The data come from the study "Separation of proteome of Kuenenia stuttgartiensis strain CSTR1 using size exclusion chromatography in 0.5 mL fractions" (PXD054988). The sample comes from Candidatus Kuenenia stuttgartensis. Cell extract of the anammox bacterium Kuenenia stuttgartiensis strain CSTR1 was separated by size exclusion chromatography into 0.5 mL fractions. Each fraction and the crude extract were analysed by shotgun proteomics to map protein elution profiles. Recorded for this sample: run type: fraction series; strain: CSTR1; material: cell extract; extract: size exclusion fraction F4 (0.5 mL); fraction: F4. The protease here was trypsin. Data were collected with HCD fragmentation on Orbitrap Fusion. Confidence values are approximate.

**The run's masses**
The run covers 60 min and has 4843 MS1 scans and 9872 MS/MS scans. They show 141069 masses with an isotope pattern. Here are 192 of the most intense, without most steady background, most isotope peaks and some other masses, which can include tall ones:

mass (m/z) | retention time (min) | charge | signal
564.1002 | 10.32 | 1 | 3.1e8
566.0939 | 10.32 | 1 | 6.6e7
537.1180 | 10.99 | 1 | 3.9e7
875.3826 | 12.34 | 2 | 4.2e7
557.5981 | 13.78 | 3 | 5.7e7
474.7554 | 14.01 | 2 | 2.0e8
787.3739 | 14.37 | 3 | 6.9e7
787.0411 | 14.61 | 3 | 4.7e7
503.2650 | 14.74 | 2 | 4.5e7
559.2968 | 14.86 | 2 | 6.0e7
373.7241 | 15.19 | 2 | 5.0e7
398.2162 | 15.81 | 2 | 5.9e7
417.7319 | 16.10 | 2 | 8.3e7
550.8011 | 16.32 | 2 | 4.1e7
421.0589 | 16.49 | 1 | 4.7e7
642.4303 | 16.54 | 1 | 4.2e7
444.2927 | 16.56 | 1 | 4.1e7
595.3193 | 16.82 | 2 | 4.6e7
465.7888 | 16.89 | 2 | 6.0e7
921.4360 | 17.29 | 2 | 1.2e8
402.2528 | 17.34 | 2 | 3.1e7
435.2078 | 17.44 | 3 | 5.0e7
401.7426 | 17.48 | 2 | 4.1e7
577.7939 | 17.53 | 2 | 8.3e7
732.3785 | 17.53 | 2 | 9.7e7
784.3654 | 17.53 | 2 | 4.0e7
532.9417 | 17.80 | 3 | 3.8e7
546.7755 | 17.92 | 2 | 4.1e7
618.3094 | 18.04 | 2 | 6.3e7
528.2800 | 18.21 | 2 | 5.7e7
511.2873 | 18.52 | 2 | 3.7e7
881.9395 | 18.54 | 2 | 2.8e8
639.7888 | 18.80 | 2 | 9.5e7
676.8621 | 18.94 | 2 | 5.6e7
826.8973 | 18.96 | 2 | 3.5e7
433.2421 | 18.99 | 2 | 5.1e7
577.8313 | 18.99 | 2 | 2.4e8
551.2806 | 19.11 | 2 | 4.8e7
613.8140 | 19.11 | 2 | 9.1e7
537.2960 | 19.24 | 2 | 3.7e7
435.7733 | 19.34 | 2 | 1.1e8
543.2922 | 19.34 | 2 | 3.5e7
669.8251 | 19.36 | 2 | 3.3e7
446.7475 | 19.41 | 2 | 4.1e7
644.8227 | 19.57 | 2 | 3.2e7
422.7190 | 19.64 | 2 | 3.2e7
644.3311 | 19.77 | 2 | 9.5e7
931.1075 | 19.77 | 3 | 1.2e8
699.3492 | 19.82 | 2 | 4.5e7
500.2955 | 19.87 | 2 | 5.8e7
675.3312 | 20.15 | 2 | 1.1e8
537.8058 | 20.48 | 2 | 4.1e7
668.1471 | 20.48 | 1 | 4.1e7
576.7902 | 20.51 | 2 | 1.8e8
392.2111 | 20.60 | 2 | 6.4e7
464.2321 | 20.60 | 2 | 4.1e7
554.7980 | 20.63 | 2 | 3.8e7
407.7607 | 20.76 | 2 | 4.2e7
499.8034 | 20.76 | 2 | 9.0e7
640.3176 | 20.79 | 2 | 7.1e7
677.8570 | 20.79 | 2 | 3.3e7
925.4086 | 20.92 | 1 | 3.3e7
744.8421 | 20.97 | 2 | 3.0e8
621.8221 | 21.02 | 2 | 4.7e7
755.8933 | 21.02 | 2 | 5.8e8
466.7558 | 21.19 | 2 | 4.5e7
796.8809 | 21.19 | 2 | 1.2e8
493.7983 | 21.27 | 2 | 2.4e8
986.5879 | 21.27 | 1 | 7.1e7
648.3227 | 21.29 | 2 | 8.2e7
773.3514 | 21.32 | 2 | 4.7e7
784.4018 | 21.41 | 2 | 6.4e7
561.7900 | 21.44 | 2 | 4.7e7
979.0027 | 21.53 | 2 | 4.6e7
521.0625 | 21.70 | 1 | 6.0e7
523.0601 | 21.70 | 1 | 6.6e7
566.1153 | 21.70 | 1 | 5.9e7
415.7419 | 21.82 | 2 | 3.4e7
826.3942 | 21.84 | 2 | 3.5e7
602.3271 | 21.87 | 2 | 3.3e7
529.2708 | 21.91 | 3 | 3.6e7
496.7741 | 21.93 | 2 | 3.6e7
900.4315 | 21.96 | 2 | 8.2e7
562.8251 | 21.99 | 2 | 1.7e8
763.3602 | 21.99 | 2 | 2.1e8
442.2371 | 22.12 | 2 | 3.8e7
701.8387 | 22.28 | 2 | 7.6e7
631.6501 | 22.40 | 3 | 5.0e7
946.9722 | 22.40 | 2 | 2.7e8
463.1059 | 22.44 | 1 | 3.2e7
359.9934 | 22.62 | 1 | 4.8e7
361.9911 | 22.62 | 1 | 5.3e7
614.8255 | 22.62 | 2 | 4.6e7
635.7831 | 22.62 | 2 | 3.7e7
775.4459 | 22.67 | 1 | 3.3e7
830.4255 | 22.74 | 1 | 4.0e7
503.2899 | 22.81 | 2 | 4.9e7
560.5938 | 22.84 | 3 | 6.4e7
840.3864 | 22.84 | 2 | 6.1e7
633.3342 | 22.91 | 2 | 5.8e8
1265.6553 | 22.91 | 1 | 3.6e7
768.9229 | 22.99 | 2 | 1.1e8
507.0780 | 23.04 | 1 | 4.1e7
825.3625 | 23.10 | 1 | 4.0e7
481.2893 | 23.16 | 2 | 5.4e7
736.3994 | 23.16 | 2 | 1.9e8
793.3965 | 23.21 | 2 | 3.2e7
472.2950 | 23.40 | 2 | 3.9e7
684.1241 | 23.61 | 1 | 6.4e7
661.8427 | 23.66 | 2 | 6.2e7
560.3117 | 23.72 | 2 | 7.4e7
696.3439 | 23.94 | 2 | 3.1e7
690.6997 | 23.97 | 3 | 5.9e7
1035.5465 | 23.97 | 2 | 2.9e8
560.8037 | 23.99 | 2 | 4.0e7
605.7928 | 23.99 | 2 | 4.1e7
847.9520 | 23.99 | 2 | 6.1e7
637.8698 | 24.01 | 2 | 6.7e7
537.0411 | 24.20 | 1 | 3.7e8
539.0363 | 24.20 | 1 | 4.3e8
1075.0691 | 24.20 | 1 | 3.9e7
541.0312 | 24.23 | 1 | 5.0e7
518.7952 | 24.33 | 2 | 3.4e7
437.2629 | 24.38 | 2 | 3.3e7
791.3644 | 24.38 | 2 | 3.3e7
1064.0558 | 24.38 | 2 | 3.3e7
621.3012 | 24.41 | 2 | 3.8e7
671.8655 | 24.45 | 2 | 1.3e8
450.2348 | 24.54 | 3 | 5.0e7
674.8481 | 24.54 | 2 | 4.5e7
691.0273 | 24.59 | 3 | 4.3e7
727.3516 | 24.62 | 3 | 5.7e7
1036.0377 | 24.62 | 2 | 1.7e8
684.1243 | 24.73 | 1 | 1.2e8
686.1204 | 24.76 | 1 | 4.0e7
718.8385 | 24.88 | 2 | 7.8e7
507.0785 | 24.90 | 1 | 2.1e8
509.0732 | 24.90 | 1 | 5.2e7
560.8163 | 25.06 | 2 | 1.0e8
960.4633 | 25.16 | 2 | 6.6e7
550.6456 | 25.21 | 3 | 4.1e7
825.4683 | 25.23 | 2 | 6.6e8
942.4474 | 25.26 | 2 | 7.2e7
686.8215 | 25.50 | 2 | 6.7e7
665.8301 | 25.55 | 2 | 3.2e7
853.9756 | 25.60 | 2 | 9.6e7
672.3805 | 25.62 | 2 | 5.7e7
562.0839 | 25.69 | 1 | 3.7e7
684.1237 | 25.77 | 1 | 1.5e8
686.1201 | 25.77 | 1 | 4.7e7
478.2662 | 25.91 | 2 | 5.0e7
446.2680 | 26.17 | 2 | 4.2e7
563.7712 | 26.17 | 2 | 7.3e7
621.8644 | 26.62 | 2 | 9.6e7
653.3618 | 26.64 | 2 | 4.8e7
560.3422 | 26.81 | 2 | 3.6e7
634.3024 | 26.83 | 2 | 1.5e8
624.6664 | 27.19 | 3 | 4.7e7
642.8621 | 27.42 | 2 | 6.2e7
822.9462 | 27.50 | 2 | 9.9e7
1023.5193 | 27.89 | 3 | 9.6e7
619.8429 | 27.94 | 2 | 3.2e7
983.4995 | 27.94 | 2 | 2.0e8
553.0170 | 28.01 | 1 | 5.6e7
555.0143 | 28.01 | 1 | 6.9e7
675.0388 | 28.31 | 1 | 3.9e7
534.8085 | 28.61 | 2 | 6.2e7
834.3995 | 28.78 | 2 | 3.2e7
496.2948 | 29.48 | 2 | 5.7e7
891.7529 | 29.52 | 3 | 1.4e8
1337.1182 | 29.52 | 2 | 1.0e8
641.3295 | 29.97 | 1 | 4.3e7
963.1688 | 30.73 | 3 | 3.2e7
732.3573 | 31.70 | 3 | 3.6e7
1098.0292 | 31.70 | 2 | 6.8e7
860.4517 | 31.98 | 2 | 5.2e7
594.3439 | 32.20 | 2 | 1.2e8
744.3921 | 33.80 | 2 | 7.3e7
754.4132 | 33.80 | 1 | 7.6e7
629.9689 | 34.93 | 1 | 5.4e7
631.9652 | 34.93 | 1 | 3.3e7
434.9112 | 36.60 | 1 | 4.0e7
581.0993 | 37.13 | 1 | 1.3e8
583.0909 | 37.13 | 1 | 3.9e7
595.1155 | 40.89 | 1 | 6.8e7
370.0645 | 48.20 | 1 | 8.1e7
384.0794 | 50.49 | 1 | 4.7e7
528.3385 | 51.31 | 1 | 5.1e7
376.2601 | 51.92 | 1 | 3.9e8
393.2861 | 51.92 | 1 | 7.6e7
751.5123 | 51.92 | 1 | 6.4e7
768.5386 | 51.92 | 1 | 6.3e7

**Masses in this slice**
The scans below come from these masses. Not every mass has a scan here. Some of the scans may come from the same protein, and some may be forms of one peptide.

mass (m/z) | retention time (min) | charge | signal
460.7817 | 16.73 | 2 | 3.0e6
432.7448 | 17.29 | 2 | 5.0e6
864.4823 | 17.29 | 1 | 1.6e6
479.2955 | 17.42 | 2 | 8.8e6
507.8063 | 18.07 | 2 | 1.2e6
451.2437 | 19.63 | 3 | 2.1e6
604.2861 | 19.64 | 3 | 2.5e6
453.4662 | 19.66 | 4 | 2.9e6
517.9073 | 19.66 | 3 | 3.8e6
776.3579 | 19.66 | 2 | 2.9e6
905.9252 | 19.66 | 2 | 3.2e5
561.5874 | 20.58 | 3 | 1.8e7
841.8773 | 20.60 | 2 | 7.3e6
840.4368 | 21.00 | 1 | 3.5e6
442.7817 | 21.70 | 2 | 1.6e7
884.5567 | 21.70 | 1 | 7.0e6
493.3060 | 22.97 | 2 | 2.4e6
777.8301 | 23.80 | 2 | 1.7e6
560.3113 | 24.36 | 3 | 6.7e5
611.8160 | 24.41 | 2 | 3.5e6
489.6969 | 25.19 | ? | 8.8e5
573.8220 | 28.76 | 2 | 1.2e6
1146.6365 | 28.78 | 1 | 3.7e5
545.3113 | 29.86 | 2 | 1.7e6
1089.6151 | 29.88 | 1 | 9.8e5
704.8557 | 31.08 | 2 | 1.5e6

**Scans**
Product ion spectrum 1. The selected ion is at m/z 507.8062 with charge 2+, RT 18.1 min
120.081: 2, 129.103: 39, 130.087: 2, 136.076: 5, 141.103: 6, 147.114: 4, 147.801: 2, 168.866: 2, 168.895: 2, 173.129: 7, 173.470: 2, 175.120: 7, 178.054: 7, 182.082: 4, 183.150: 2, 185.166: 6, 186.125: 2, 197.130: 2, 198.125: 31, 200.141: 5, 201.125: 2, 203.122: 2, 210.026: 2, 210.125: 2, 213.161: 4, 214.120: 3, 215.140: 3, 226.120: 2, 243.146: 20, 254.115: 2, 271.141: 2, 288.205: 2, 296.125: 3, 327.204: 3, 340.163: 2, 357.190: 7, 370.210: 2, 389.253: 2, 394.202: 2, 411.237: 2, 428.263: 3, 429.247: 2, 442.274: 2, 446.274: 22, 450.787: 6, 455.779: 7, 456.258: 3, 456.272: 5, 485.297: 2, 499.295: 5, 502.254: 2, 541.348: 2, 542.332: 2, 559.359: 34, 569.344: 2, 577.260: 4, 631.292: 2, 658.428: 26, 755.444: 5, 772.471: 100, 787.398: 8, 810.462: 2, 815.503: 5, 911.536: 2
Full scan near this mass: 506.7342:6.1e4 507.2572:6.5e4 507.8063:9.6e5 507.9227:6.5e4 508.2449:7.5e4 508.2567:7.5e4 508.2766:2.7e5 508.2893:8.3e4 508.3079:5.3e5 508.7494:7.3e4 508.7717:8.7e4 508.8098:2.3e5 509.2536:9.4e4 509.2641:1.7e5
Identified fragments:
| m/z | ion |
|---|---|
| 175.120 | y1 |
| 185.166 | VI-28 internal |
| 186.125 | NV-28 internal |
| 197.130 | TI-18 internal |
| 213.161 | VI internal |
| 214.120 | NV internal |
| 215.140 | TI internal |
| 226.120 | b2-17 |
| 243.146 | b2 |
| 288.205 | y2 |
| 327.204 | NVI internal |
| 340.163 | b3-17 |
| 357.190 | b3 |
| 389.253 | y3 |
| 428.263 | y4-18 |
| 429.247 | y4-17 |
| 442.274 | y8-17^2 |
| 446.274 | y4 |
| 450.787 | y8^2 |
| 456.258 | b4 |
| 499.295 | precursor-17^2 |
| 541.348 | y5-18 |
| 542.332 | y5-17 |
| 559.359 | y5 |
| 569.344 | b5 |
| 658.428 | y6 |
| 755.444 | y7-17 |
| 772.471 | y7 |
Possible identities:
#1 (cam)-GKNVIGTIR, 90%
Source protein: Formate--tetrahydrofolate ligase (ftsH, Q1PUK7, Kuenenia stuttgartiensis)

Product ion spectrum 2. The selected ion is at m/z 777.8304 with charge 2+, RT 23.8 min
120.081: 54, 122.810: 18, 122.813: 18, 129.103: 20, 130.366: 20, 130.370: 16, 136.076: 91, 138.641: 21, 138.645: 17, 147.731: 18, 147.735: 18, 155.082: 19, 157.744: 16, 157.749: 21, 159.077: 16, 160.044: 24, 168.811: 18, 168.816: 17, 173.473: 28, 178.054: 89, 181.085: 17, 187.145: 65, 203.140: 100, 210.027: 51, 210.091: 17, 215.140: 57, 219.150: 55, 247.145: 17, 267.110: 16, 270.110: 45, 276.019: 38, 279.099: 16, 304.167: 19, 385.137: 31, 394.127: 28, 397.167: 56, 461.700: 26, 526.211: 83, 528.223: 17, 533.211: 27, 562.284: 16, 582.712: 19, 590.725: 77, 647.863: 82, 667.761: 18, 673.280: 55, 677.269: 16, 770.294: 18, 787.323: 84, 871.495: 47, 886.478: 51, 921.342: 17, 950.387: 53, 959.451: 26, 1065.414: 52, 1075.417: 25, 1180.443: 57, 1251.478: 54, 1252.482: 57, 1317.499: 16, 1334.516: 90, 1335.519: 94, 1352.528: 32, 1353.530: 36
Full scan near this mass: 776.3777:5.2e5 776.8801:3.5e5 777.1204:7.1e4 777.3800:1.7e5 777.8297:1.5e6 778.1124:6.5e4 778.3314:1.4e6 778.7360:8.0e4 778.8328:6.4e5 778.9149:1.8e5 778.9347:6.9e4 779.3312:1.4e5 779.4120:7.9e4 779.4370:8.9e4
Identified fragments:
| m/z | ion |
|---|---|
| 120.081 | imm F |
| 136.076 | imm Y |
| 187.145 | TL-28 internal |
| 203.140 | y2 |
| 215.140 | TL internal |
| 267.110 | HE internal |
| 279.099 | YD internal |
| 394.127 | YDD internal |
| 397.167 | b3 |
| 526.211 | b4 |
| 528.223 | HEFN internal |
| 533.211 | b8^2 |
| 590.725 | b9^2 |
| 667.761 | b11-18^2 |
| 673.280 | b5 |
| 770.294 | b6-17 |
| 787.323 | b6 |
| 950.387 | b7 |
| 1065.414 | b8 |
| 1180.443 | b9 |
| 1251.478 | b10 |
| 1252.482 | b10+i |
| 1334.516 | b11-18 |
| 1335.519 | b11-18+i |
| 1352.528 | b11 |
| 1353.530 | b11+i |
Possible identities:
#1 MQHEFNYDDATLA, 99%
Source protein: Formate--tetrahydrofolate ligase (ftsH, Q1PUK7, Kuenenia stuttgartiensis)

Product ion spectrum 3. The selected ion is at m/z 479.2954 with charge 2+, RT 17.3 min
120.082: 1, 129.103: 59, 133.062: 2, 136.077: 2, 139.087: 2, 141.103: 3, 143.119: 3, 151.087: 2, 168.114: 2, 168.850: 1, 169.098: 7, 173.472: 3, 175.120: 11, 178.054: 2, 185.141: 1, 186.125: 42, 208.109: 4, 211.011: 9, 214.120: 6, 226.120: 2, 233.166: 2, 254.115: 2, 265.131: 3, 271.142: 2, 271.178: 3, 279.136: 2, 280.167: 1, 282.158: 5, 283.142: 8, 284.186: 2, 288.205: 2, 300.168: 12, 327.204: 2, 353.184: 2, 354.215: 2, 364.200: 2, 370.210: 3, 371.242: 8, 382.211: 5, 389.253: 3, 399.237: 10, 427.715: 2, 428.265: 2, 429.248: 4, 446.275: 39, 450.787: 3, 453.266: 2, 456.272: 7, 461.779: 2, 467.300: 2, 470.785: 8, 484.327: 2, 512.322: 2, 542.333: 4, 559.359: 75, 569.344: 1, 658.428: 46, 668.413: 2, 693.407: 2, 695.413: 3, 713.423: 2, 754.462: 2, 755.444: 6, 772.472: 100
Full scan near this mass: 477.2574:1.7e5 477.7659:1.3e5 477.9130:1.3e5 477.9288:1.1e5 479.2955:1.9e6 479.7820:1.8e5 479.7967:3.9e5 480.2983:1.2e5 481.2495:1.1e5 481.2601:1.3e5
Relative to scan 1, the neutral mass is about 57.02 Da lighter. Recurring here: that scan's y1, y2, y3, y4, y5, y6, y7 and y8^2. Moved by the same mass: that scan's b2 to 186.125, b3 to 300.168, b4 to 399.237, b5 to 512.322.
Identified fragments:
| m/z | ion |
|---|---|
| 168.114 | b2-18 |
| 169.098 | b2-17 |
| 175.120 | y1 |
| 186.125 | b2 |
| 214.120 | NV internal |
| 271.178 | y2-17 |
| 282.158 | b3-18 |
| 283.142 | b3-17 |
| 288.205 | y2 |
| 300.168 | b3 |
| 327.204 | NVI internal |
| 371.242 | y3-18 |
| 382.211 | b4-17 |
| 389.253 | y3 |
| 399.237 | b4 |
| 428.265 | y4-18 |
| 429.248 | y4-17 |
| 446.275 | y4 |
| 450.787 | y8^2 |
| 470.785 | precursor-17^2 |
| 484.327 | a5 |
| 512.322 | b5 |
| 542.333 | y5-17 |
| 559.359 | y5 |
| 569.344 | b6 |
| 658.428 | y6 |
| 754.462 | y7-18 |
| 755.444 | y7-17 |
| 772.472 | y7 |
Possible identities:
#1 GKNVIGTIR, 99%
Source protein: Formate--tetrahydrofolate ligase (ftsH, Q1PUK7, Kuenenia stuttgartiensis)

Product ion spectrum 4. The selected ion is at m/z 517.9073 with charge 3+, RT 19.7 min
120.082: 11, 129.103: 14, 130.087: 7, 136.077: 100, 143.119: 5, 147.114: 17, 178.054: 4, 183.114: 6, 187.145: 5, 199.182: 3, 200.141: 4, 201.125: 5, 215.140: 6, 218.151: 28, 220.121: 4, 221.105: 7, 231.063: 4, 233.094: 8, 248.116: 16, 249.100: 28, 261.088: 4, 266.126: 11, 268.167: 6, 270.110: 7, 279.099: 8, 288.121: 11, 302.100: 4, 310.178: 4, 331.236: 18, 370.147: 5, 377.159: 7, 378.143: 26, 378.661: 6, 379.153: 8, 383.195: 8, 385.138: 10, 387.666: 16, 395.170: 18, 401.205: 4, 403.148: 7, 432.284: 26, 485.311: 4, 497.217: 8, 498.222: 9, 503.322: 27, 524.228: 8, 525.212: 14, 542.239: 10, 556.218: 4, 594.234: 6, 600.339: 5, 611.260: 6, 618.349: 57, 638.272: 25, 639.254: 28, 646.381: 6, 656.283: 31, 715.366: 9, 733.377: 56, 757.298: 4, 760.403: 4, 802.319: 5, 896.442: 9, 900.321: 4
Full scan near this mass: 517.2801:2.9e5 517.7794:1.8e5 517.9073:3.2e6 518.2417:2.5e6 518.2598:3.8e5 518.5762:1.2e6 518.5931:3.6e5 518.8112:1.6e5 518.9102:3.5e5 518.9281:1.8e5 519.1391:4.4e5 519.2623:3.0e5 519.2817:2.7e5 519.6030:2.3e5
Identified fragments:
| m/z | ion |
|---|---|
| 120.082 | imm F |
| 129.103 | y1-18 |
| 130.087 | y1-17 |
| 136.077 | imm Y |
| 147.114 | y1 |
| 187.145 | TL-28 internal |
| 200.141 | y2-18 |
| 201.125 | y2-17 |
| 215.140 | TL internal |
| 218.151 | y2 |
| 231.063 | DD internal |
| 248.116 | b2-18 |
| 249.100 | b2-17 |
| 266.126 | b2 |
| 270.110 | DAT-18 internal |
| 279.099 | YD internal |
| 288.121 | DAT internal |
| 302.100 | DDA internal |
| 331.236 | y3 |
| 377.159 | b3-18 |
| 378.143 | b3-17 |
| 395.170 | b3 |
| 401.205 | DATL internal |
| 403.148 | DDAT internal |
| 432.284 | y4 |
| 485.311 | y5-18 |
| 503.322 | y5 |
| 524.228 | b4-18 |
| 525.212 | b4-17 |
| 542.239 | b4 |
| 600.339 | y6-18 |
| 618.349 | y6 |
| 638.272 | b5-18 |
| 639.254 | b5-17 |
| 656.283 | b5 |
| 715.366 | y7-18 |
| 733.377 | y7 |
| 802.319 | b6-17 |
| 896.442 | y8 |
Possible identities:
#1 QHEFNYDDATLAK, 99%
Source protein: Formate--tetrahydrofolate ligase (ftsH, Q1PUK7, Kuenenia stuttgartiensis)

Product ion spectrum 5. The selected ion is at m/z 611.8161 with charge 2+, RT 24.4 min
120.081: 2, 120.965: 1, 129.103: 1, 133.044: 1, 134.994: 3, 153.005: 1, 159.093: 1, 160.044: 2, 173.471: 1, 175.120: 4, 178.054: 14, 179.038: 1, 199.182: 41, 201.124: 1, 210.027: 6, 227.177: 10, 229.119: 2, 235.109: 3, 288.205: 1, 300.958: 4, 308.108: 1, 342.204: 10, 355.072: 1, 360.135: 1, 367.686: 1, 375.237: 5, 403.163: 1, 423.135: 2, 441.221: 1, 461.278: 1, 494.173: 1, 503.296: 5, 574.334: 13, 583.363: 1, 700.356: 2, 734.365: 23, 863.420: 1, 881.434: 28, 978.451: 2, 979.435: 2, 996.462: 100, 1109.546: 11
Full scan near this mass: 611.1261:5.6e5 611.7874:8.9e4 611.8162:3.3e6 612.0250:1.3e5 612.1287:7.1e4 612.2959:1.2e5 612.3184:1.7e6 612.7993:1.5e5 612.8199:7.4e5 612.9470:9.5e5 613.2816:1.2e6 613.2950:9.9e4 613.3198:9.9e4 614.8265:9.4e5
Identified fragments:
| m/z | ion |
|---|---|
| 120.081 | imm F |
| 133.044 | imm C(cam) |
| 175.120 | y1 |
| 199.182 | a2 |
| 201.124 | SL internal |
| 227.177 | b2 |
| 229.119 | ID internal |
| 288.205 | y2 |
| 308.108 | FC(cam) internal |
| 342.204 | b3 |
| 360.135 | C(cam)AQ internal |
| 367.686 | y6^2 |
| 375.237 | y3 |
| 423.135 | DFC(cam) internal |
| 441.221 | y7^2 |
| 494.173 | DFC(cam)A internal |
| 503.296 | y4 |
| 574.334 | y5 |
| 734.365 | y6 |
| 863.420 | y7-18 |
| 881.434 | y7 |
| 978.451 | y8-18 |
| 979.435 | y8-17 |
| 996.462 | y8 |
| 1109.546 | y9 |
Possible identities:
#1 IIDFC(cam)AQSLR, 99%
Source protein: Formate--tetrahydrofolate ligase (ftsH, Q1PUK7, Kuenenia stuttgartiensis)

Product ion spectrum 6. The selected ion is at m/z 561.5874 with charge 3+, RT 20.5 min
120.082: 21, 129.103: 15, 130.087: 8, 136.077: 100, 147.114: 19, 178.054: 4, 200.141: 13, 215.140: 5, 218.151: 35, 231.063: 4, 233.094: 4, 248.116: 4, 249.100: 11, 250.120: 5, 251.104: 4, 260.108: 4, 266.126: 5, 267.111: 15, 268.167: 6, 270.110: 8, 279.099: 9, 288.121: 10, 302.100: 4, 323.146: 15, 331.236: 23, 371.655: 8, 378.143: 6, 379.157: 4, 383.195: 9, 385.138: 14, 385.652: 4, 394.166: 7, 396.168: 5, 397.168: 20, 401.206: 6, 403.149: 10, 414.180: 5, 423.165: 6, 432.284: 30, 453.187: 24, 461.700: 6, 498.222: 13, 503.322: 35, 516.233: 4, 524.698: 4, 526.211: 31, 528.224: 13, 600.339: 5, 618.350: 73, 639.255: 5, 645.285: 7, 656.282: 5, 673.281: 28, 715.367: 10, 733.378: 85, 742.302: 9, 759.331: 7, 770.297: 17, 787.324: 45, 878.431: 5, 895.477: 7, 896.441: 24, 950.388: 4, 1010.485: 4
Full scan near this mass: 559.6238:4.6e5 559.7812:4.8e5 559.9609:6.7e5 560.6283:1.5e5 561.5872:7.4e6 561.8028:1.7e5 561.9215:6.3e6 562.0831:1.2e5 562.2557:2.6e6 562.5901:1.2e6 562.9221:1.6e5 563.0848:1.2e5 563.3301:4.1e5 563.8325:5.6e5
Against scan 2, this peptide measures about 128.09 Da heavier. Recurring here: that scan's b3, b4, b5, b6 and b7. Moved by the same mass: scan 2's y2 to 331.236 (y3 here).
Identified fragments:
| m/z | ion |
|---|---|
| 120.082 | imm F |
| 129.103 | y1-18 |
| 130.087 | y1-17 |
| 136.077 | imm Y |
| 147.114 | y1 |
| 200.141 | y2-18 |
| 215.140 | TL internal |
| 218.151 | y2 |
| 231.063 | DD internal |
| 249.100 | HE-18 internal |
| 251.104 | YD-28 internal |
| 260.108 | b2 |
| 266.126 | QH internal |
| 267.111 | HE internal |
| 270.110 | DAT-18 internal |
| 279.099 | YD internal |
| 288.121 | DAT internal |
| 302.100 | DDA internal |
| 331.236 | y3 |
| 379.157 | b3-18 |
| 385.652 | b6-17^2 |
| 394.166 | b6^2 |
| 396.168 | HEF-18 internal |
| 397.168 | b3 |
| 401.206 | DATL internal |
| 403.149 | DDAT internal |
| 414.180 | HEF internal |
| 432.284 | y4 |
| 503.322 | y5 |
| 524.698 | b8-17^2 |
| 526.211 | b4 |
| 528.224 | HEFN internal |
| 600.339 | y6-18 |
| 618.350 | y6 |
| 645.285 | a5 |
| 673.281 | b5 |
| 715.367 | y7-18 |
| 733.378 | y7 |
| 759.331 | a6 |
| 770.297 | b6-17 |
| 787.324 | b6 |
| 878.431 | y8-18 |
| 896.441 | y8 |
| 950.388 | b7 |
| 1010.485 | y9 |
Possible identities:
#1 MQHEFNYDDATLAK, 99%
Source protein: Formate--tetrahydrofolate ligase (ftsH, Q1PUK7, Kuenenia stuttgartiensis)

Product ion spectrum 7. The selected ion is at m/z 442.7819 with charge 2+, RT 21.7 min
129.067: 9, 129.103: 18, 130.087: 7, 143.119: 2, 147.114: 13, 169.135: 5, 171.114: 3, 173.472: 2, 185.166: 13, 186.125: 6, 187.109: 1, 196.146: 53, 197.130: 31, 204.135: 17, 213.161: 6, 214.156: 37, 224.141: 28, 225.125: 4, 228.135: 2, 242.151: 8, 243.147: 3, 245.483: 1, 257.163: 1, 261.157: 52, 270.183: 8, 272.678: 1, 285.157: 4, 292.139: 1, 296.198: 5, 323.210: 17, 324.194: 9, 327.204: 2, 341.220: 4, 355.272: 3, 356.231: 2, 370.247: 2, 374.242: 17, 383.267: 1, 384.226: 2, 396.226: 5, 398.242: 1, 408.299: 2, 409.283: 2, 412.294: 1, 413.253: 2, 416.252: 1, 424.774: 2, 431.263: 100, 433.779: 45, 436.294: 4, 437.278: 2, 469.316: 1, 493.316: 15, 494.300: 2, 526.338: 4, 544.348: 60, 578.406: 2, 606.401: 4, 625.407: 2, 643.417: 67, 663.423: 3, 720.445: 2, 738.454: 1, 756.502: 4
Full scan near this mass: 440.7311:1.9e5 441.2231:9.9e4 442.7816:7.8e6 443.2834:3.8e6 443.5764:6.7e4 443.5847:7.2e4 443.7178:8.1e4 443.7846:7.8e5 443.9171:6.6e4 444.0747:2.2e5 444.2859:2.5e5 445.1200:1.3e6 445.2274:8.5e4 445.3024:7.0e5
Identified fragments:
| m/z | ion |
|---|---|
| 129.103 | y1-18 |
| 130.087 | y1-17 |
| 143.119 | IG-28 internal |
| 147.114 | y1 |
| 171.114 | IG internal |
| 185.166 | IV-28 internal |
| 186.125 | y2-18 |
| 187.109 | y2-17 |
| 204.135 | y2 |
| 213.161 | IV internal |
| 214.156 | a2 |
| 224.141 | b2-18 |
| 225.125 | b2-17 |
| 228.135 | GLG internal |
| 242.151 | b2 |
| 243.147 | y3-18 |
| 261.157 | y3 |
| 270.183 | VIG internal |
| 272.678 | y6^2 |
| 285.157 | GLGG internal |
| 323.210 | b3-18 |
| 324.194 | b3-17 |
| 341.220 | b3 |
| 356.231 | y4-18 |
| 374.242 | y4 |
| 383.267 | IVIG internal |
| 431.263 | y5 |
| 433.779 | precursor-18^2 |
| 436.294 | b4-18 |
| 437.278 | b4-17 |
| 493.316 | b5-18 |
| 494.300 | b5-17 |
| 544.348 | y6 |
| 606.401 | b6-18 |
| 643.417 | y7 |
| 663.423 | b7-18 |
| 720.445 | b8-18 |
| 738.454 | b8 |
| 756.502 | y8 |
Possible identities:
#1 QIVIGLGGK, 99%
Source protein: Formate--tetrahydrofolate ligase (ftsH, Q1PUK7, Kuenenia stuttgartiensis)

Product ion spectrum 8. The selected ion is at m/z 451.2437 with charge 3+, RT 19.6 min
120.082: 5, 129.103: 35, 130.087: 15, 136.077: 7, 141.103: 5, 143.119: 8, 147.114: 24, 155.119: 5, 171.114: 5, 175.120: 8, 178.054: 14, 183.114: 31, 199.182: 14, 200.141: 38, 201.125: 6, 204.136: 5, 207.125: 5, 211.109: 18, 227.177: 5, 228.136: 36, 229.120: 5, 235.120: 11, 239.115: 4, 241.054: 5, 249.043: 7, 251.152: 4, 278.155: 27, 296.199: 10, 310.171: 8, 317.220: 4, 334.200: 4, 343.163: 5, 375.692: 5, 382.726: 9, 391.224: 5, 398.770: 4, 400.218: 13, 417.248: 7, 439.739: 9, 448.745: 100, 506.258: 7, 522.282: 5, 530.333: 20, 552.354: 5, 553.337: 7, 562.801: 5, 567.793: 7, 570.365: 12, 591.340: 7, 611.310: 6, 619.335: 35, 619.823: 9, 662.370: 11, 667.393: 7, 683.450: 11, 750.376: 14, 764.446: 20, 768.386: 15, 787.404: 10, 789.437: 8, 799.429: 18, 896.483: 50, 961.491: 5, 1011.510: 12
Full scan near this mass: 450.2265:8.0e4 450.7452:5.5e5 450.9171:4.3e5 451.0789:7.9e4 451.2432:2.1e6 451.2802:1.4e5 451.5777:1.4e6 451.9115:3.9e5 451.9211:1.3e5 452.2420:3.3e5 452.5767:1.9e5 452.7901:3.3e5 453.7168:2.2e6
Identified fragments:
| m/z | ion |
|---|---|
| 129.103 | y1-18 |
| 130.087 | y1-17 |
| 147.114 | y1 |
| 200.141 | a2 |
| 201.125 | ID-28 internal |
| 207.125 | PH-28 internal |
| 211.109 | b2-17 |
| 228.136 | b2 |
| 229.120 | ID internal |
| 235.120 | PH internal |
| 278.155 | y2 |
| 343.163 | NID internal |
| 391.224 | PHR internal |
| 400.218 | y6^2 |
| 439.739 | y7-18^2 |
| 448.745 | y7^2 |
| 522.282 | HRVE internal |
| 562.801 | y9^2 |
| 611.310 | y10-17^2 |
| 619.335 | PHRVE internal |
| 619.823 | y10^2 |
| 662.370 | y5 |
| 750.376 | PHRVEM internal |
| 799.429 | y6 |
| 896.483 | y7 |
| 1011.510 | y8 |
Possible identities:
#1 LNIDPHRVEMK, 99%
Source protein: Formate--tetrahydrofolate ligase (ftsH, Q1PUK7, Kuenenia stuttgartiensis)

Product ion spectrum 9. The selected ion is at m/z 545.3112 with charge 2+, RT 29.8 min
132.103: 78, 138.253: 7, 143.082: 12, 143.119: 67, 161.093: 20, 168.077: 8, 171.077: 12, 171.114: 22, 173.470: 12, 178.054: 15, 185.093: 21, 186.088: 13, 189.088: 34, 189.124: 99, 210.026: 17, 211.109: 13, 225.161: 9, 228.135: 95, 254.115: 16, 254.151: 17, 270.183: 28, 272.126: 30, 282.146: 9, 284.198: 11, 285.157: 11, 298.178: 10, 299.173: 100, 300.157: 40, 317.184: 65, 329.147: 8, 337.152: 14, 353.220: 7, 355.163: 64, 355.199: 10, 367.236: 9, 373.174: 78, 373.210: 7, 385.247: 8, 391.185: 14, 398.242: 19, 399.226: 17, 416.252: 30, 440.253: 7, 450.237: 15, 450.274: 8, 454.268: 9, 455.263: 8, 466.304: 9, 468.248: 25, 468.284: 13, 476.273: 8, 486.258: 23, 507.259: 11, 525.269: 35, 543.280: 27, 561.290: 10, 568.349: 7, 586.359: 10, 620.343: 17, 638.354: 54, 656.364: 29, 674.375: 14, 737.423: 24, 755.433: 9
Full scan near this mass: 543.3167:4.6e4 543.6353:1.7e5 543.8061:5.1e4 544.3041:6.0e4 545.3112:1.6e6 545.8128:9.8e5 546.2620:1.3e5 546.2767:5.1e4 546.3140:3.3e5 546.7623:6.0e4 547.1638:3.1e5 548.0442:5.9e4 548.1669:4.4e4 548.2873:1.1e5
Identified fragments:
| m/z | ion |
|---|---|
| 132.103 | y1 |
| 161.093 | a2 |
| 171.077 | b2-18 |
| 171.114 | y2-18 |
| 186.088 | QG internal |
| 189.088 | b2 |
| 189.124 | y2 |
| 228.135 | VQ internal |
| 270.183 | GLV internal |
| 272.126 | b3-18 |
| 284.198 | IGL internal |
| 285.157 | VQG internal |
| 299.173 | y3-18 |
| 300.157 | y3-17 |
| 317.184 | y3 |
| 373.174 | b4-18 |
| 373.210 | TTIG internal |
| 385.247 | TIGL internal |
| 391.185 | b4 |
| 398.242 | y4-18 |
| 399.226 | y4-17 |
| 416.252 | y4 |
| 486.258 | b5-18 |
| 543.280 | b6-18 |
| 561.290 | b6 |
| 586.359 | y6 |
| 656.364 | b7-18 |
| 674.375 | b7 |
| 755.433 | b8-18 |
Possible identities:
#1 STTTIGLVQGL, 99%
Source protein: Formate--tetrahydrofolate ligase (ftsH, Q1PUK7, Kuenenia stuttgartiensis)

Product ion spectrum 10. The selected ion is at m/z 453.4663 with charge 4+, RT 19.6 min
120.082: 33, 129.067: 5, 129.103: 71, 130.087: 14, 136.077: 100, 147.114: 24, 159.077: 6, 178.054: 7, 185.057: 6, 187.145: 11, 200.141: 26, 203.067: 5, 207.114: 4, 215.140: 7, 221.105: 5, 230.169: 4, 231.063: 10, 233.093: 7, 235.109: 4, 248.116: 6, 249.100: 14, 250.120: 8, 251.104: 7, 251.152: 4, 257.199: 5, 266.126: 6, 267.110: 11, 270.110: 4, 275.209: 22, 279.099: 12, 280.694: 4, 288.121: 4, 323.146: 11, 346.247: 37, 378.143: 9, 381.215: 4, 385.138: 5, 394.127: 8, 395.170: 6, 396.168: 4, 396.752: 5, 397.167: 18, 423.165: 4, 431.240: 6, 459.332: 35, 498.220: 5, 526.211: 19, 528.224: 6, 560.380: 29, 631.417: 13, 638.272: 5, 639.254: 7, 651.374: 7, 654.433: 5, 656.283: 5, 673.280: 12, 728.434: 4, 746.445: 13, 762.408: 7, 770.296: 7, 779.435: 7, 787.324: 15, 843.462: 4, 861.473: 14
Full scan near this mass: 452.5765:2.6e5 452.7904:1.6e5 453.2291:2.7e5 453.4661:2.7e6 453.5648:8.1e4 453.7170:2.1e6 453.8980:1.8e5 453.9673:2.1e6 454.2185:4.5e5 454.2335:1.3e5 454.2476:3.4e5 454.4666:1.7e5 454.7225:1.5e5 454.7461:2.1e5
Relative to scan 6, this peptide measures about 128.10 Da heavier. Recurring here: that scan's b3, b4, b5, b6 and y1. Moved by the same mass: that scan's y2 to 346.247 (y3 here), y3 to 459.332 (y4 here), y4 to 560.380 (y5 here), y5 to 631.417 (y6 here), y6 to 746.445 (y7 here).
Identified fragments:
| m/z | ion |
|---|---|
| 120.082 | imm F |
| 129.103 | y1-18 |
| 130.087 | y1-17 |
| 136.077 | imm Y |
| 147.114 | y1 |
| 187.145 | TL-28 internal |
| 200.141 | AK internal |
| 203.067 | DD-28 internal |
| 215.140 | TL internal |
| 230.169 | y4^2 |
| 231.063 | DD internal |
| 249.100 | HE-18 internal |
| 251.104 | YD-28 internal |
| 257.199 | y2-18 |
| 266.126 | QH internal |
| 267.110 | HE internal |
| 270.110 | DAT-18 internal |
| 275.209 | y2 |
| 279.099 | YD internal |
| 280.694 | y5^2 |
| 288.121 | DAT internal |
| 346.247 | y3 |
| 394.127 | YDD internal |
| 395.170 | QHE internal |
| 397.167 | b3 |
| 431.240 | y8^2 |
| 459.332 | y4 |
| 498.220 | a4 |
| 526.211 | b4 |
| 528.224 | HEFN internal |
| 560.380 | y5 |
| 631.417 | y6 |
| 673.280 | b5 |
| 728.434 | y7-18 |
| 746.445 | y7 |
| 770.296 | b6-17 |
| 787.324 | b6 |
| 843.462 | y8-18 |
| 861.473 | y8 |
Possible identities:
#1 MQHEFNYDDATLAKK, 99%
Source protein: Formate--tetrahydrofolate ligase (ftsH, Q1PUK7, Kuenenia stuttgartiensis)

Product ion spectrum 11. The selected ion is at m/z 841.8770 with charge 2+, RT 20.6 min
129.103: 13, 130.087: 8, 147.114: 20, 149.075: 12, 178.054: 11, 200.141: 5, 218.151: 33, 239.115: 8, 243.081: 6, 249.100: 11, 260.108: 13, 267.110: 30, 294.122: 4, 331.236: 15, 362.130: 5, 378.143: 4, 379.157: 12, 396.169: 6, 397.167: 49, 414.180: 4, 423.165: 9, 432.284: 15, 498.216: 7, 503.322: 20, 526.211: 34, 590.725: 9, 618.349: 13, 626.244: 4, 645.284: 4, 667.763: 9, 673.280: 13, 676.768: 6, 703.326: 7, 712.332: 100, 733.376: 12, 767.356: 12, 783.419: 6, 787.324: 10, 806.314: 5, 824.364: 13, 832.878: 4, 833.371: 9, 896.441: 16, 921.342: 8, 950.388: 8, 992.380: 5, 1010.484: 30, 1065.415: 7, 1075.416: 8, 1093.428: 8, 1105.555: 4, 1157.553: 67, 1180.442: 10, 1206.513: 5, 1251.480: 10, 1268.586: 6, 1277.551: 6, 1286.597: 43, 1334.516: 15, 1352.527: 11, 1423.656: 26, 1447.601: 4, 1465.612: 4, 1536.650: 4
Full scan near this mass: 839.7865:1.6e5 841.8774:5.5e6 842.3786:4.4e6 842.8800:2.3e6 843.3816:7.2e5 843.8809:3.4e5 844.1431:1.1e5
The same neutral mass as scan 6, at another charge and at about the same time. Recurring here: that scan's y2, y3, y4, y5, y6, y7, y8 and y9.
Identified fragments:
| m/z | ion |
|---|---|
| 129.103 | y1-18 |
| 130.087 | y1-17 |
| 147.114 | y1 |
| 200.141 | y2-18 |
| 218.151 | y2 |
| 239.115 | HE-28 internal |
| 243.081 | b2-17 |
| 249.100 | HE-18 internal |
| 260.108 | b2 |
| 267.110 | HE internal |
| 331.236 | y3 |
| 379.157 | b3-18 |
| 396.169 | HEF-18 internal |
| 397.167 | b3 |
| 414.180 | HEF internal |
| 432.284 | y4 |
| 498.216 | a4 |
| 503.322 | y5 |
| 526.211 | b4 |
| 590.725 | b9^2 |
| 618.349 | y6 |
| 626.244 | b10^2 |
| 645.284 | a5 |
| 667.763 | b11-18^2 |
| 673.280 | b5 |
| 676.768 | b11^2 |
| 703.326 | y12-18^2 |
| 712.332 | y12^2 |
| 733.376 | y7 |
| 767.356 | y13-18^2 |
| 787.324 | b6 |
| 832.878 | precursor-18^2 |
| 833.371 | precursor-17^2 |
| 896.441 | y8 |
| 950.388 | b7 |
| 1010.484 | y9 |
| 1065.415 | b8 |
| 1157.553 | y10 |
| 1180.442 | b9 |
| 1251.480 | b10 |
| 1268.586 | y11-18 |
| 1286.597 | y11 |
| 1334.516 | b11-18 |
| 1352.527 | b11 |
| 1423.656 | y12 |
| 1447.601 | b12-18 |
| 1465.612 | b12 |
| 1536.650 | b13 |
Possible identities:
#1 MQHEFNYDDATLAK, 99%
Source protein: Formate--tetrahydrofolate ligase (ftsH, Q1PUK7, Kuenenia stuttgartiensis)

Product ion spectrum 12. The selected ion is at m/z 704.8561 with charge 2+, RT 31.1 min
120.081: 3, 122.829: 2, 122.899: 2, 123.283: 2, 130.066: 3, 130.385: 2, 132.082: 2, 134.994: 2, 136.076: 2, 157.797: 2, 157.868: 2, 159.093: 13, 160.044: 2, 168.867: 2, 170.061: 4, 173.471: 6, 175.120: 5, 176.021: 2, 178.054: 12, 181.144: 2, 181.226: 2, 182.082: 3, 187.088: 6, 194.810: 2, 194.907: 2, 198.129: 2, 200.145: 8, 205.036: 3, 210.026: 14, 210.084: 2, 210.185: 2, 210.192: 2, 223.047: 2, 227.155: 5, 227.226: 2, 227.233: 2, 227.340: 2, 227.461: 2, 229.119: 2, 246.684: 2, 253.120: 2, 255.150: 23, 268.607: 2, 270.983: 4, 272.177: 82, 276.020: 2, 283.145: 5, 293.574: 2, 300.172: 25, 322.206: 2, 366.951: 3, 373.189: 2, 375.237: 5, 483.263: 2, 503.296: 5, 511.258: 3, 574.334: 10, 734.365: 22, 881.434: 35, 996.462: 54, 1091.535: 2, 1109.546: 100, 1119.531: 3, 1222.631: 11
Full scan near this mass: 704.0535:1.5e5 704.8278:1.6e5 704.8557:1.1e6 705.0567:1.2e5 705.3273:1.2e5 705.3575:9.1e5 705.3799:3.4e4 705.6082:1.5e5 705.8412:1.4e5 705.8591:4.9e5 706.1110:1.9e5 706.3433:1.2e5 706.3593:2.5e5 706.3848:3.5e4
Compared with scan 5, this peptide measures about 186.08 Da heavier. Recurring here: that scan's y1, y3, y4, y5, y6, y7, y8 and y9.
Identified fragments:
| m/z | ion |
|---|---|
| 120.081 | imm F |
| 159.093 | imm W |
| 175.120 | y1 |
| 229.119 | ID internal |
| 272.177 | a2 |
| 300.172 | b2 |
| 375.237 | y3 |
| 503.296 | y4 |
| 574.334 | y5 |
| 734.365 | y6 |
| 881.434 | y7 |
| 996.462 | y8 |
| 1091.535 | y9-18 |
| 1109.546 | y9 |
| 1222.631 | y10 |
Possible identities:
#1 WIIDFC(cam)AQSLR, 99%
Source protein: Formate--tetrahydrofolate ligase (ftsH, Q1PUK7, Kuenenia stuttgartiensis)

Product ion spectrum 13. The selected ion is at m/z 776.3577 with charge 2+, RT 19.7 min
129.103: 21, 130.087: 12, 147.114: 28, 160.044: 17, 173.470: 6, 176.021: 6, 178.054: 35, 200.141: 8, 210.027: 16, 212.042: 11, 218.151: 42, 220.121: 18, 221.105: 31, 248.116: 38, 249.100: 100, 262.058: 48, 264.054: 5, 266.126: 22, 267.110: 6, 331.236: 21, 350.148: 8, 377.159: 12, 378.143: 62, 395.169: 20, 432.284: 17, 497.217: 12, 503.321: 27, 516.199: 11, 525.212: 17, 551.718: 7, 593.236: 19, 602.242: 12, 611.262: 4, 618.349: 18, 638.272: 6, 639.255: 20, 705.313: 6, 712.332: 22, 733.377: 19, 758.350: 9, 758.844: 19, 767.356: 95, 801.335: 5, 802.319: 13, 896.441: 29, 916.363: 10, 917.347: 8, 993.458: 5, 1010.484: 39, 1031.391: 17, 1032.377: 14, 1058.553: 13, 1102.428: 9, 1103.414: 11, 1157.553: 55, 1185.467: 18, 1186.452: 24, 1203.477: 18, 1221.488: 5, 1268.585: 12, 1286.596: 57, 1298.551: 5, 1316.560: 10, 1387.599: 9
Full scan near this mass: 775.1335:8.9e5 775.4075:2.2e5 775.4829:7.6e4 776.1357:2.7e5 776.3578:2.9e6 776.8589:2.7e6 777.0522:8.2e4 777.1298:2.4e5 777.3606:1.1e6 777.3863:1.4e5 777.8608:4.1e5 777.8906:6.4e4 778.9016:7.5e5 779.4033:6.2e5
The same neutral mass as scan 4, in a different charge state and at about the same time. Shared peaks include scan 4's y1, y2, y3, y4, y5, y6, y7 and y8.
Identified fragments:
| m/z | ion |
|---|---|
| 129.103 | y1-18 |
| 130.087 | y1-17 |
| 147.114 | y1 |
| 200.141 | y2-18 |
| 218.151 | y2 |
| 248.116 | b2-18 |
| 249.100 | b2-17 |
| 266.126 | b2 |
| 267.110 | HE internal |
| 331.236 | y3 |
| 377.159 | b3-18 |
| 378.143 | b3-17 |
| 395.169 | b3 |
| 432.284 | y4 |
| 503.321 | y5 |
| 516.199 | b8-18^2 |
| 525.212 | b4-17 |
| 551.718 | b9-18^2 |
| 602.242 | b10-18^2 |
| 618.349 | y6 |
| 638.272 | b5-18 |
| 639.255 | b5-17 |
| 712.332 | y12^2 |
| 733.377 | y7 |
| 767.356 | precursor-18^2 |
| 801.335 | b6-18 |
| 802.319 | b6-17 |
| 896.441 | y8 |
| 916.363 | b7-18 |
| 917.347 | b7-17 |
| 993.458 | y9-17 |
| 1010.484 | y9 |
| 1031.391 | b8-18 |
| 1032.377 | b8-17 |
| 1102.428 | b9-18 |
| 1103.414 | b9-17 |
| 1157.553 | y10 |
| 1203.477 | b10-18 |
| 1221.488 | b10 |
| 1268.585 | y11-18 |
| 1286.596 | y11 |
| 1316.560 | b11-18 |
| 1387.599 | b12-18 |
Possible identities:
#1 QHEFNYDDATLAK, 99%
Source protein: Formate--tetrahydrofolate ligase (ftsH, Q1PUK7, Kuenenia stuttgartiensis)

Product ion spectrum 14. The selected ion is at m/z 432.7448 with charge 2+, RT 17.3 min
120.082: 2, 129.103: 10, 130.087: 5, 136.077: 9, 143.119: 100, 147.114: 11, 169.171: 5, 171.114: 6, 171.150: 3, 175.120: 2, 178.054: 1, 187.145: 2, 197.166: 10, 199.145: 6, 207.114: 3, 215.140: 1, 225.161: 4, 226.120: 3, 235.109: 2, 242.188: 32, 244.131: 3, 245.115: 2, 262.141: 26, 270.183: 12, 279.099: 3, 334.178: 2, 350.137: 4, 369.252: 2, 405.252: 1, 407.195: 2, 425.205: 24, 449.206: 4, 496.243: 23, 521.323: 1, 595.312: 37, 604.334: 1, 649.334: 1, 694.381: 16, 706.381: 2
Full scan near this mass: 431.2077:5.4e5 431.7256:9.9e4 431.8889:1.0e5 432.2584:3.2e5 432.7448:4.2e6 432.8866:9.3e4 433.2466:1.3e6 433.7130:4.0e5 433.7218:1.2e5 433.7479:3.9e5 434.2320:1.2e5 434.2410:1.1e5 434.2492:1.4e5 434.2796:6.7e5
Identified fragments:
| m/z | ion |
|---|---|
| 129.103 | y1-18 |
| 130.087 | y1-17 |
| 136.077 | imm Y |
| 143.119 | a1 |
| 147.114 | y1 |
| 171.114 | b1 |
| 171.150 | VV-28 internal |
| 199.145 | VV internal |
| 207.114 | AY-28 internal |
| 235.109 | AY internal |
| 242.188 | a2 |
| 244.131 | y2-18 |
| 245.115 | y2-17 |
| 262.141 | y2 |
| 270.183 | b2 |
| 279.099 | YD internal |
| 334.178 | VAY internal |
| 350.137 | AYD internal |
| 369.252 | b3 |
| 407.195 | y3-18 |
| 425.205 | y3 |
| 449.206 | VAYD internal |
| 496.243 | y4 |
| 595.312 | y5 |
| 694.381 | y6 |
Possible identities:
#1 (cam)-IVVAYDK, 85%
Source protein: Formate--tetrahydrofolate ligase (ftsH, Q1PUK7, Kuenenia stuttgartiensis)

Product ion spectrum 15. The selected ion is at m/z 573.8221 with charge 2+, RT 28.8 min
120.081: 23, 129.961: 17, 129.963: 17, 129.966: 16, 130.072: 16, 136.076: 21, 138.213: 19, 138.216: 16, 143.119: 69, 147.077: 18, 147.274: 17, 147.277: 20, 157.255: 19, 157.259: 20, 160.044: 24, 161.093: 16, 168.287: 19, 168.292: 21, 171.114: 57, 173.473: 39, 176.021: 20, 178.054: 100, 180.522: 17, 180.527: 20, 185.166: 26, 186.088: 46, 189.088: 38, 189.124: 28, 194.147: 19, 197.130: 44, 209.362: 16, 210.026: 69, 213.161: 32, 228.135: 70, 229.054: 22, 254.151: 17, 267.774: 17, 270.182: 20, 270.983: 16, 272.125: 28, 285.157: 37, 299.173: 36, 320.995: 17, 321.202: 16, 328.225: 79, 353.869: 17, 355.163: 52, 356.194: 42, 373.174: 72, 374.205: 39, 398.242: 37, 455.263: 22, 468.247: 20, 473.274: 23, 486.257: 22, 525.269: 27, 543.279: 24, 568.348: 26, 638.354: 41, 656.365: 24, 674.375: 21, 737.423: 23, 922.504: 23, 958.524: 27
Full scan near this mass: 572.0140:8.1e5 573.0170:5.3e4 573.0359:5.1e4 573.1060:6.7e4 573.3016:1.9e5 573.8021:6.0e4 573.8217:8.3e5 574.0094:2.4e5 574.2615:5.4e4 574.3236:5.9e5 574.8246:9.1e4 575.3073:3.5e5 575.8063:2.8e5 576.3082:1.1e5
Compared with scan 9, this peptide measures about 57.02 Da heavier. Shared peaks include that scan's b2 and b7. Moved by the same mass: scan 9's y1 to 189.124 (y2 here), y3 to 374.205 (y4 here), y4 to 473.274 (y5 here).
Identified fragments:
| m/z | ion |
|---|---|
| 161.093 | a2 |
| 171.114 | y2-18 |
| 189.088 | b2 |
| 189.124 | y2 |
| 228.135 | y3-18 |
| 272.125 | b3-18 |
| 356.194 | y4-18 |
| 373.174 | b4-18 |
| 374.205 | y4 |
| 473.274 | y5 |
| 486.257 | b5-18 |
| 543.279 | b6-18 |
| 656.365 | b7-18 |
| 674.375 | b7 |
| 958.524 | b10 |
Possible identities:
#1 STTTIGLVQGLG, 85%
Source protein: Formate--tetrahydrofolate ligase (ftsH, Q1PUK7, Kuenenia stuttgartiensis)

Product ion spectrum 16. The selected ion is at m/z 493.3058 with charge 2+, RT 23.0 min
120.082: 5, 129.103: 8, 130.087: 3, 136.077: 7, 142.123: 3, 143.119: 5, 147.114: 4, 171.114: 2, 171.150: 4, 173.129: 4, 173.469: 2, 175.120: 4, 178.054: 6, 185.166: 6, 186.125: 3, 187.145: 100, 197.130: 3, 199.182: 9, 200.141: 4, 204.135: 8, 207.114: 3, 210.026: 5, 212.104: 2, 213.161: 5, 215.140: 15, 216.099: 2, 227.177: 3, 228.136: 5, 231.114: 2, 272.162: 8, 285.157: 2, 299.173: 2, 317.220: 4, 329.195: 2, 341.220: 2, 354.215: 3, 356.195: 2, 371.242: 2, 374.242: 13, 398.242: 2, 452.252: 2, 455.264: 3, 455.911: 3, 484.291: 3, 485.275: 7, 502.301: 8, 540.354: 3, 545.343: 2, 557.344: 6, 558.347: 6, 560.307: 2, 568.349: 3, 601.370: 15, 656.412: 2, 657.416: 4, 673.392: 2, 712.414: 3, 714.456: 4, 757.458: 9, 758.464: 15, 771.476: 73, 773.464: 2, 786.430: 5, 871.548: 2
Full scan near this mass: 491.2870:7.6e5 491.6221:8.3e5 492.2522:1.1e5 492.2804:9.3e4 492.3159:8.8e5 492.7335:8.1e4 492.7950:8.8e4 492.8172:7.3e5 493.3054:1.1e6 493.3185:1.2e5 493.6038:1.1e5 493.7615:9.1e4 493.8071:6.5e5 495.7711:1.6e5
Identified fragments:
| m/z | ion |
|---|---|
| 129.103 | y1-18 |
| 130.087 | y1-17 |
| 143.119 | IG-28 internal |
| 147.114 | y1 |
| 171.114 | IG internal |
| 185.166 | LV-28 internal |
| 186.125 | y2-18 |
| 187.145 | a2 |
| 197.130 | b2-18 |
| 200.141 | VQ-28 internal |
| 204.135 | y2 |
| 213.161 | LV internal |
| 215.140 | b2 |
| 228.136 | VQ internal |
| 272.162 | b3 |
| 285.157 | VQG internal |
| 299.173 | QGL internal |
| 317.220 | y3 |
| 341.220 | LVQ internal |
| 356.195 | QGLG internal |
| 374.242 | y4 |
| 398.242 | GLVQ internal |
| 485.275 | y5-17 |
| 502.301 | y5 |
| 601.370 | y6 |
| 714.456 | y7 |
| 771.476 | y8 |
Possible identities:
#1 TIGLVQGLGK, 99%
Source protein: Formate--tetrahydrofolate ligase (ftsH, Q1PUK7, Kuenenia stuttgartiensis)

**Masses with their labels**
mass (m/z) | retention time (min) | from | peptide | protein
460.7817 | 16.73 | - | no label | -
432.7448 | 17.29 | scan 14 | (cam)-IVVAYDK | ftsH
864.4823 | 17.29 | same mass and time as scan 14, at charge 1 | (cam)-IVVAYDK | ftsH
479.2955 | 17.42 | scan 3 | GKNVIGTIR | ftsH
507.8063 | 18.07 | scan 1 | (cam)-GKNVIGTIR | ftsH
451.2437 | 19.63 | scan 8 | LNIDPHRVEMK | ftsH
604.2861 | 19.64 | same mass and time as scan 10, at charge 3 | MQHEFNYDDATLAKK | ftsH
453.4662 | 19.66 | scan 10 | MQHEFNYDDATLAKK | ftsH
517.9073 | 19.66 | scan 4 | QHEFNYDDATLAK | ftsH
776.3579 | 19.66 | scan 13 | QHEFNYDDATLAK | ftsH
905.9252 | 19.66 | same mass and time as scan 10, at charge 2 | MQHEFNYDDATLAKK | ftsH
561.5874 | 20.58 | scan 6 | MQHEFNYDDATLAK | ftsH
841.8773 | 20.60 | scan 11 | MQHEFNYDDATLAK | ftsH
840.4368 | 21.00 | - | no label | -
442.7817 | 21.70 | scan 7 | QIVIGLGGK | ftsH
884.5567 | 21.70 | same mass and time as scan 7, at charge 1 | QIVIGLGGK | ftsH
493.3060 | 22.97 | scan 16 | TIGLVQGLGK | ftsH
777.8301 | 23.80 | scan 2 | MQHEFNYDDATLA | ftsH
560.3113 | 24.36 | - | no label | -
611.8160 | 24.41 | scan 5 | IIDFC(cam)AQSLR | ftsH
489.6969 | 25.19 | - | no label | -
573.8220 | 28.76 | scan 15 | STTTIGLVQGLG | ftsH
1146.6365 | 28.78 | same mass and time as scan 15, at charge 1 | STTTIGLVQGLG | ftsH
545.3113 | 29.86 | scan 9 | STTTIGLVQGL | ftsH
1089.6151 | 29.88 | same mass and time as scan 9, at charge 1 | STTTIGLVQGL | ftsH
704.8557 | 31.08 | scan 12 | WIIDFC(cam)AQSLR | ftsH

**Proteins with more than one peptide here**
- Scans 1, 2, 3, 4, 5, 6, 7, 8, 9, 10, 11, 12, 13, 14, 15 and 16: 13 peptides of Formate--tetrahydrofolate ligase (ftsH, Q1PUK7, Kuenenia stuttgartiensis). These scans cover residues 81-93, 95-103, 157-171, 176-206 and 244-250 of its 587 residues.